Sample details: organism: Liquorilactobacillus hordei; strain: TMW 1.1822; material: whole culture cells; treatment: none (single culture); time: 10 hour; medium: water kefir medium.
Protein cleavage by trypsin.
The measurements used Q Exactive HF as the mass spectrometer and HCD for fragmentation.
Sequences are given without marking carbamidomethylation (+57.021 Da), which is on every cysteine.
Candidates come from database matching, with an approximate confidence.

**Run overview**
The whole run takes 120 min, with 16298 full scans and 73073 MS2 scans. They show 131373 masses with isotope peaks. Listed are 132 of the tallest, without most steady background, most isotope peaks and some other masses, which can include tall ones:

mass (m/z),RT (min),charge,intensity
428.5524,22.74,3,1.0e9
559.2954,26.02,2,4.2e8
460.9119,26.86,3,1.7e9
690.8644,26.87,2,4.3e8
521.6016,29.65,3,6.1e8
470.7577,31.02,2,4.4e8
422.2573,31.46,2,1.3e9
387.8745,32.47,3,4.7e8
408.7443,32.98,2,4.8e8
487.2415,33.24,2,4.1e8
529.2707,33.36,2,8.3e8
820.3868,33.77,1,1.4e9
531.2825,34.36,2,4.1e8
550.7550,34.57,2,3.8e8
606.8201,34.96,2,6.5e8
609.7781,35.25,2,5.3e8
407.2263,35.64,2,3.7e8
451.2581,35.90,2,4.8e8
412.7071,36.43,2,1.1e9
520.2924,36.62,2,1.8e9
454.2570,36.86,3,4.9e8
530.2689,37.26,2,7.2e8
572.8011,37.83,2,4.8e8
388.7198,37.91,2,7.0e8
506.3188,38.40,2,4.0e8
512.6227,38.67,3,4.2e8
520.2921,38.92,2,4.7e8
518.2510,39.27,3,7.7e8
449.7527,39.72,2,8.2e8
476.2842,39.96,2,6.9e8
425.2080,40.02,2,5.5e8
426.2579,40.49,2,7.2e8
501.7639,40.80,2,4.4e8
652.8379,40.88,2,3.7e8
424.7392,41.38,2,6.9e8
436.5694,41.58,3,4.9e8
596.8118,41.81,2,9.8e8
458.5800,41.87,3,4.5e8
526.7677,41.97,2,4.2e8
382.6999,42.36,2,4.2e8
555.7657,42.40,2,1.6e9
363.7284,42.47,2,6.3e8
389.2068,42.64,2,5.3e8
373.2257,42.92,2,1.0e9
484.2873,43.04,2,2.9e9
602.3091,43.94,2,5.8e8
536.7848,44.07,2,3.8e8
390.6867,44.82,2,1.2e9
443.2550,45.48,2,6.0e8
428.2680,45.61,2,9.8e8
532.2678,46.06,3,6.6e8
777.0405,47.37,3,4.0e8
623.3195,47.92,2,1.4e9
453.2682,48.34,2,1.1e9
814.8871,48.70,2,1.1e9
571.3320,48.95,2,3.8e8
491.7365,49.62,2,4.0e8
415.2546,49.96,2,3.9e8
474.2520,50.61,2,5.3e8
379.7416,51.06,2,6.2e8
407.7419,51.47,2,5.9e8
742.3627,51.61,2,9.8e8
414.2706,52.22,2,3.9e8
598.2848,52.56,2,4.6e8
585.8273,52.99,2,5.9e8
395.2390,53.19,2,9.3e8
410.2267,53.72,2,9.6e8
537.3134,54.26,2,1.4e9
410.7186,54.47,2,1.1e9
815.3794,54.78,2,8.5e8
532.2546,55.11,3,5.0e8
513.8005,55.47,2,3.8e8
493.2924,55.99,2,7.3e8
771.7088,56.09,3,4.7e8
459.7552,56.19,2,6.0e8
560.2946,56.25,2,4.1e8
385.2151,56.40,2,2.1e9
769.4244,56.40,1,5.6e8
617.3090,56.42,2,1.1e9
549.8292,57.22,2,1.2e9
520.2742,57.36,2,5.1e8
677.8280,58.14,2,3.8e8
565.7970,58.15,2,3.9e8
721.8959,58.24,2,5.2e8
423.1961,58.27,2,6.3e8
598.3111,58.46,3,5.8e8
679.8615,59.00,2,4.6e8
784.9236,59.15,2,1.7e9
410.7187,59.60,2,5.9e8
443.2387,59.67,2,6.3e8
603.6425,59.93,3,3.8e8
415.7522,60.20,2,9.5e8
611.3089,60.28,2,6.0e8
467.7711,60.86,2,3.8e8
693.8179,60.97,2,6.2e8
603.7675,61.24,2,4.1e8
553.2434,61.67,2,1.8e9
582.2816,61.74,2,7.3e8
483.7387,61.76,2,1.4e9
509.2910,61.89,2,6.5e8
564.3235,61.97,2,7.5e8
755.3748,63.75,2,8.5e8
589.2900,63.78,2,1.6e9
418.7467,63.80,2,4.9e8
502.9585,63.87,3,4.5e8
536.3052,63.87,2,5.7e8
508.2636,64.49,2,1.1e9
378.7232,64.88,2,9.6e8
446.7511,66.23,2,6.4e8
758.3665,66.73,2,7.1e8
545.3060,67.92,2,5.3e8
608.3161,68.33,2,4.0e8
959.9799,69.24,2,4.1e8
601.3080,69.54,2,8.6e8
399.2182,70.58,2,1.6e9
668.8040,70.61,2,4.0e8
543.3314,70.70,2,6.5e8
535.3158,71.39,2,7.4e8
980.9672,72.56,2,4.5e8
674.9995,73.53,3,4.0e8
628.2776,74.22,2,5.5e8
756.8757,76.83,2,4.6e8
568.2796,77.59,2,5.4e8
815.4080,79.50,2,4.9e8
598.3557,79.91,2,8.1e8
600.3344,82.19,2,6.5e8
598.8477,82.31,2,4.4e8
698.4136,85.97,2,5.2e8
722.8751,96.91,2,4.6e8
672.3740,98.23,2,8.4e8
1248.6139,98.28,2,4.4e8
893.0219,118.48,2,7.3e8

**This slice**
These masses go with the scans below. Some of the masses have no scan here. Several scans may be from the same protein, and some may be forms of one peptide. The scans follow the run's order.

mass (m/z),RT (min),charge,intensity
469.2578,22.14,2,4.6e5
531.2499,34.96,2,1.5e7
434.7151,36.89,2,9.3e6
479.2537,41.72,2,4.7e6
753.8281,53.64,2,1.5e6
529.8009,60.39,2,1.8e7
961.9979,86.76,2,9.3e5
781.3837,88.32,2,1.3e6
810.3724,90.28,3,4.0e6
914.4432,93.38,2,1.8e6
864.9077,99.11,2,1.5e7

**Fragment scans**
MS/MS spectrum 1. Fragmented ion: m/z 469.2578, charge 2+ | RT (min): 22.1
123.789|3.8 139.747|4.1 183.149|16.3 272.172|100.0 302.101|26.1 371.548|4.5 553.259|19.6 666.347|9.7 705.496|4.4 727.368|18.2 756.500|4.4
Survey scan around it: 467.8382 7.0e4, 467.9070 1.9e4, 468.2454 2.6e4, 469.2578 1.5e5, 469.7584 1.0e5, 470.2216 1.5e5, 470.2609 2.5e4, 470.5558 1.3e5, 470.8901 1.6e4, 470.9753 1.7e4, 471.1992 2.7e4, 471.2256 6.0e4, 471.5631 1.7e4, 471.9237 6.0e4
Fragment assignments:
  183.149 a2
  272.172 y2
  553.259 internal PPDKD
  666.347 b6
  727.368 y6
Proposed peptide: LPPDKDPR
Estimated confidence: good, 90%

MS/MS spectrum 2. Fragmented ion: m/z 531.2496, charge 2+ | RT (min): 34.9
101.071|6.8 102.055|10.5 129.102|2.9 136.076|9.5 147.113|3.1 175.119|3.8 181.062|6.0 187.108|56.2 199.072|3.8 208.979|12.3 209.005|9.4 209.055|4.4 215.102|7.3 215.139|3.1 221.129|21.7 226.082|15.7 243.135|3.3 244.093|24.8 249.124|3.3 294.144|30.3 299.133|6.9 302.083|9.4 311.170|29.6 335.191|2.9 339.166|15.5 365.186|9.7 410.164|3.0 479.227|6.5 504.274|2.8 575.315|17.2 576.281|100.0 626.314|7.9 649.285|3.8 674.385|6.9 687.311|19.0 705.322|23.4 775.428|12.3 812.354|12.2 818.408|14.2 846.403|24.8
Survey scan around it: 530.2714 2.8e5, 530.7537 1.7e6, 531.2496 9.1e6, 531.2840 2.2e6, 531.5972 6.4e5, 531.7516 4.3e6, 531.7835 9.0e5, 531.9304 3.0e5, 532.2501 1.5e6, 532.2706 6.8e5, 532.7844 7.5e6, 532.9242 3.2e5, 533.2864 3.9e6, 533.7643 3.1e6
Fragment assignments:
  102.055 a1
  129.102 y1-H2O
  147.113 y1
  215.139 internal IE-CO
  226.082 b2-H2O
  243.135 internal IE
  244.093 b2
  299.133 internal PNS
  339.166 b3-H2O
  365.186 y3
  479.227 y4
  576.281 y5
  687.311 y6-H2O
  705.322 y6
  818.408 y7
Proposed peptide: ENIEPNSMK
Estimated confidence: firm, 99%

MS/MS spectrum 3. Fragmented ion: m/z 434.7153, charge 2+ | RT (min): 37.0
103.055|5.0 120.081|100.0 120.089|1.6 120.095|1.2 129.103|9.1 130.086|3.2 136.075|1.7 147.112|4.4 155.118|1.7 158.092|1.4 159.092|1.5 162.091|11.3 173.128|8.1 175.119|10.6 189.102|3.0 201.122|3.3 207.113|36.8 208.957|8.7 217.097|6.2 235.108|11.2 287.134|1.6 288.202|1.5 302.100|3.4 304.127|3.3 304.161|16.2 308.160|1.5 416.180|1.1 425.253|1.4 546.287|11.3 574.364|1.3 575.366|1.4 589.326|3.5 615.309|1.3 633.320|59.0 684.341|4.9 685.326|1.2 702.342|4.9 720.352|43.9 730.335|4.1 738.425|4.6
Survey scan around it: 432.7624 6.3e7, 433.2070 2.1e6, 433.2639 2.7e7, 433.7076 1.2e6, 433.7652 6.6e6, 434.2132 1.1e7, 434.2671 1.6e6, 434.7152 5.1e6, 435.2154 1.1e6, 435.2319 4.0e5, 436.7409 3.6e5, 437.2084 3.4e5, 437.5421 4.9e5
Fragment assignments:
  120.081 F immonium
  158.092 y1-NH3
  173.128 internal SL-CO
  175.119 y1
  201.122 internal SL
  207.113 a2
  217.097 b2-H2O
  235.108 b2
  287.134 y2-NH3
  304.127 b3-H2O
  304.161 y2
  308.160 y5-H2O++
  416.180 y3-NH3
  546.287 y4
  615.309 y5-H2O
  633.320 y5
  702.342 y6-H2O
  720.352 y6
Proposed peptide: FSSLEER as its M+1 isotope
Estimated confidence: firm, 99%

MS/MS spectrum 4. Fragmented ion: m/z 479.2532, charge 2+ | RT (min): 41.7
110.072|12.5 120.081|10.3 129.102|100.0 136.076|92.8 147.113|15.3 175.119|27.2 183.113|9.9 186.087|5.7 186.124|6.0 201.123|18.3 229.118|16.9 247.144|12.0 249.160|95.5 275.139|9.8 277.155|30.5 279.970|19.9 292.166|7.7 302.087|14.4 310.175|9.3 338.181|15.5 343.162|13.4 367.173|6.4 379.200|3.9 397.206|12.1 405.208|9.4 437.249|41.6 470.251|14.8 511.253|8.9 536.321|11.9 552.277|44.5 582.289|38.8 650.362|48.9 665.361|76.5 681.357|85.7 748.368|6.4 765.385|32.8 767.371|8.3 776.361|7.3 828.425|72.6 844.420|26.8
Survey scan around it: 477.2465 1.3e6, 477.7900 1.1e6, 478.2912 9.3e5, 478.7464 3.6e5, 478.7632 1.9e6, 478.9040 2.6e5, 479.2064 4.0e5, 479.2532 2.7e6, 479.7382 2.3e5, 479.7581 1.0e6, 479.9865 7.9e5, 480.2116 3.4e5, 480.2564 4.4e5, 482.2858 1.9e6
Fragment assignments:
  129.102 y1-H2O
  136.076 Y immonium
  147.113 y1
  249.160 a2
  277.155 b2
  292.166 y2-H2O
  310.175 y2
  379.200 y3-H2O
  397.206 y3
  470.251 precursor-H2O++
  511.253 y4
  582.289 y5
  681.357 y6
  844.420 y7
Proposed peptide: LYVANSYK
Estimated confidence: firm, 99%

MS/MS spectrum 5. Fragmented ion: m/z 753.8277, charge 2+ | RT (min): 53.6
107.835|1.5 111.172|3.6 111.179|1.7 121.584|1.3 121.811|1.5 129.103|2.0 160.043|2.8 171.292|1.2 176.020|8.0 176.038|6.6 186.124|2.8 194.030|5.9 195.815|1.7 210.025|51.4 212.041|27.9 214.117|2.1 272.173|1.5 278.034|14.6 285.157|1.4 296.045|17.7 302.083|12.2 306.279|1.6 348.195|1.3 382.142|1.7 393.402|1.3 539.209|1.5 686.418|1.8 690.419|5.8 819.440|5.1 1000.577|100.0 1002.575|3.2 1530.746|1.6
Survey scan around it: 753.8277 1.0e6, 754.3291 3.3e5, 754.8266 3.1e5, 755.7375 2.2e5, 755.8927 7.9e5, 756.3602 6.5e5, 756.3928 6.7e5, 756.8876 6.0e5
Fragment assignments: no assignments
Proposed peptide: unidentified

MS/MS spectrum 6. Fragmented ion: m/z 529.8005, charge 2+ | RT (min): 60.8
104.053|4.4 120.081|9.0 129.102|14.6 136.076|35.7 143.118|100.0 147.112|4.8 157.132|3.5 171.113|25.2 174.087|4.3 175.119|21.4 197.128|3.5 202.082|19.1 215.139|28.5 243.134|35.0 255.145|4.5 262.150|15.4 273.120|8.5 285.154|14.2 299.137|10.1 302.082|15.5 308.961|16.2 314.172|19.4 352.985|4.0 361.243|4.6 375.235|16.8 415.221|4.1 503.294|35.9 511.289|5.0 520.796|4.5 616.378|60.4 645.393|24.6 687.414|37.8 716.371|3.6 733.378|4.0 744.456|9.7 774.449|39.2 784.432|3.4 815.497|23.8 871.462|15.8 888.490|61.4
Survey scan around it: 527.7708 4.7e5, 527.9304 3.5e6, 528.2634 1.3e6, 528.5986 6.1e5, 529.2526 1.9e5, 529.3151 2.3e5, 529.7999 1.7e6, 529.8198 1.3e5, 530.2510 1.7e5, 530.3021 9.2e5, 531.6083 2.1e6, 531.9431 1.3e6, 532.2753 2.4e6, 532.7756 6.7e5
Fragment assignments:
  143.118 a2
  171.113 b2
  174.087 internal NS-CO
  175.119 y1
  202.082 internal NS
  262.150 y2
  273.120 internal NSA
  285.154 b3
  375.235 y3
  503.294 y4
  520.796 precursor-H2O++
  616.378 y5
  687.414 y6
  774.449 y7
  871.462 y8-NH3
  888.490 y8
Proposed peptide: GINSALQLSR
Estimated confidence: firm, 99%

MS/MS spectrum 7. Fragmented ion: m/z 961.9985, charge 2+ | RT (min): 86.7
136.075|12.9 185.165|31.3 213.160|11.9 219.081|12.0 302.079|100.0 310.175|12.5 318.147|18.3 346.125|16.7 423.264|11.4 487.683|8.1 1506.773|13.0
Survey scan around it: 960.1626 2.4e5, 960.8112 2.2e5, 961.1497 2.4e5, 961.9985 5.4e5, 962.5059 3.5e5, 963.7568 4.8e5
Fragment assignments:
  136.075 Y immonium
  219.081 b2
  310.175 y2
  318.147 b3
  423.264 y3
  1506.773 y14
Proposed peptide: SMVVGAADVLKNDAELYK
Estimated confidence: good, 90%

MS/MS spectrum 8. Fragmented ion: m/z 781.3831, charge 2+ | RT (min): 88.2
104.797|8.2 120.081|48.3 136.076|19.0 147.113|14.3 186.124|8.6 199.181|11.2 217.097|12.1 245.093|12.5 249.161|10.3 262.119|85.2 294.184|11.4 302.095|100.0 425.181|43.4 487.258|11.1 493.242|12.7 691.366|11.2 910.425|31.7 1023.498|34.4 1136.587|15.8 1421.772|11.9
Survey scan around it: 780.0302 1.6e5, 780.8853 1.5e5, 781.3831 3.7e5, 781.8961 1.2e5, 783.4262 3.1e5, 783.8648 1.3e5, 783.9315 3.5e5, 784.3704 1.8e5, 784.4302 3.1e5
Fragment assignments:
  120.081 F immonium
  136.076 Y immonium
  147.113 y1
  245.093 b2-NH3
  262.119 b2
  425.181 b3
  910.425 y7
  1023.498 y8
  1136.587 y9
Proposed peptide: FNYLIENDYLEK as its M+1 isotope
Estimated confidence: good, 90%

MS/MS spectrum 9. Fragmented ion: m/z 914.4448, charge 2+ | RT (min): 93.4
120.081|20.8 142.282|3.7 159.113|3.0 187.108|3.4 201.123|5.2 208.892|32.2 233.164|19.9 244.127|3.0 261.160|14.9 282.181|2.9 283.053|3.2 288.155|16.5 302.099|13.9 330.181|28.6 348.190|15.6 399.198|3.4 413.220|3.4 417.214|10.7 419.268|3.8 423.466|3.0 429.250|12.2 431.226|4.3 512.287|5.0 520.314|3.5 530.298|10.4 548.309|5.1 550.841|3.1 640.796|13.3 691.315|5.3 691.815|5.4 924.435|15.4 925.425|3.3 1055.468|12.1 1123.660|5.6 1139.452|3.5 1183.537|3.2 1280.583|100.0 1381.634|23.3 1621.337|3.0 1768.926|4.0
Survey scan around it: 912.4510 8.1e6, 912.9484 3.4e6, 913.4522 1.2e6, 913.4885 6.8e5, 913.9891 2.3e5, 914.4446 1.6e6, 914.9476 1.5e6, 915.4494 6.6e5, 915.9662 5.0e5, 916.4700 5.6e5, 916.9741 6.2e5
Fragment assignments:
  120.081 F immonium
  159.113 internal SV-CO
  187.108 internal SV
  201.123 internal LS
  233.164 a2
  261.160 b2
  288.155 internal SVT
  330.181 b3-H2O
  348.190 b3
  429.250 b4-H2O
  520.314 a5
  530.298 b5-H2O
  548.309 b5
  640.796 y12++
  691.315 y13++
  691.815 y13++ 13C
  924.435 y8
  1055.468 y9
  1183.537 y11
  1280.583 y12
  1381.634 y13
Proposed peptide: FLSVTPGAMGYWQASGR
Estimated confidence: good, 90%

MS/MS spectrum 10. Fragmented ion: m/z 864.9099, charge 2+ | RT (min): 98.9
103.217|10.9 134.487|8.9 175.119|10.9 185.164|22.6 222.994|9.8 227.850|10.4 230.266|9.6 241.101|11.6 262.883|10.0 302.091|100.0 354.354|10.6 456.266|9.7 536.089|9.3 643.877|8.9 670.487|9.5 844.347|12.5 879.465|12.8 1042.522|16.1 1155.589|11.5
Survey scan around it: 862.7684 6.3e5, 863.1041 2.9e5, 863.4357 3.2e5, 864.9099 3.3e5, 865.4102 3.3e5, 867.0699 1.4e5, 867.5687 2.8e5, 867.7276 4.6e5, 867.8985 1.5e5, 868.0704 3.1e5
Fragment assignments:
  175.119 y1
  879.465 y7
  1042.522 y8
  1155.589 y9
Proposed peptide: TNDNELYLESFIDR
Estimated confidence: good, 90%

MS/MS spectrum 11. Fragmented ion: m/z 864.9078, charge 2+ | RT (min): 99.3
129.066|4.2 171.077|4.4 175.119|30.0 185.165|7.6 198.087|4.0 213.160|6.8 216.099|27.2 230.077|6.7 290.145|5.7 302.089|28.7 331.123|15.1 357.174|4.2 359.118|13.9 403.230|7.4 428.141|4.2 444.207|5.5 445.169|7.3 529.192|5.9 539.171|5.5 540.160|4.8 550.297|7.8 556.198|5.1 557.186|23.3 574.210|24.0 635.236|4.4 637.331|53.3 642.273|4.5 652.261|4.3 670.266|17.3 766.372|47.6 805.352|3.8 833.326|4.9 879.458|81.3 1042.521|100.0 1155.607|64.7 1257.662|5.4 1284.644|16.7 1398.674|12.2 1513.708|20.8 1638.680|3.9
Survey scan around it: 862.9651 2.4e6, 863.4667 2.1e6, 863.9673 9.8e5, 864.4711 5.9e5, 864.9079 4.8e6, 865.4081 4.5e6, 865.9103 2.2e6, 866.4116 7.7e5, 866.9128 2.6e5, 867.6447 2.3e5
Same precursor as scan 10 and at about the same time. Recurring here: scan 10's y1, y7, y8 and y9.
Fragment assignments:
  175.119 y1
  198.087 b2-H2O
  216.099 b2
  230.077 internal ND
  290.145 y2
  331.123 b3
  357.174 internal NEL
  359.118 internal DNE
  403.230 y3
  428.141 b4-NH3
  445.169 b4
  550.297 y4
  556.198 b5-H2O
  557.186 b5-NH3
  574.210 b5
  637.331 y5
  670.266 b6-NH3
  766.372 y6
  833.326 b7-NH3
  879.458 y7
  1042.521 y8
  1155.607 y9
  1284.644 y10
  1398.674 y11
  1513.708 y12
Proposed peptide: TNDNELYLESFIDR
Estimated confidence: firm, 99%

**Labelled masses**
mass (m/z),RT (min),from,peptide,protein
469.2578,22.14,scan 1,LPPDKDPR,Multidrug MFS transporter (A0A3S6QMG1)
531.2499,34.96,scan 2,ENIEPNSMK,Ribonucleoside-diphosphate reductase (A0A3Q8CZF3)
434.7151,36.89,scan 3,FSSLEER as its M+1 isotope,Ribonucleoside-diphosphate reductase (A0A3Q8CZF3)
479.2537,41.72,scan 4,LYVANSYK,Multidrug MFS transporter (A0A3S6QMG1)
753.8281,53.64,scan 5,not assigned,-
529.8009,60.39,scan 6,GINSALQLSR,Ribonucleoside-diphosphate reductase (A0A3Q8CZF3)
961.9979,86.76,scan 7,SMVVGAADVLKNDAELYK,Multidrug MFS transporter (A0A3S6QMG1)
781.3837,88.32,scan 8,FNYLIENDYLEK as its M+1 isotope,Ribonucleoside-diphosphate reductase (A0A3Q8CZF3)
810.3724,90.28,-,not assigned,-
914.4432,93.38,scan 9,FLSVTPGAMGYWQASGR,Multidrug MFS transporter (A0A3S6QMG1)
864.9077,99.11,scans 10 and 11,TNDNELYLESFIDR,Ribonucleoside-diphosphate reductase (A0A3Q8CZF3)

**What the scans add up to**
- Scans 1, 4, 7 and 9: 4 peptides of Multidrug MFS transporter (BSQ49_00355, A0A3S6QMG1, Liquorilactobacillus hordei). These scans cover residues 74-107 and 157-173 of its 215 residues.
- Scans 2, 3, 6, 8, 10 and 11: 5 peptides of Ribonucleoside-diphosphate reductase (BSQ49_02845, A0A3Q8CZF3, Liquorilactobacillus hordei). These scans cover residues 43-70, 112-125 and 189-198 of its 723 residues.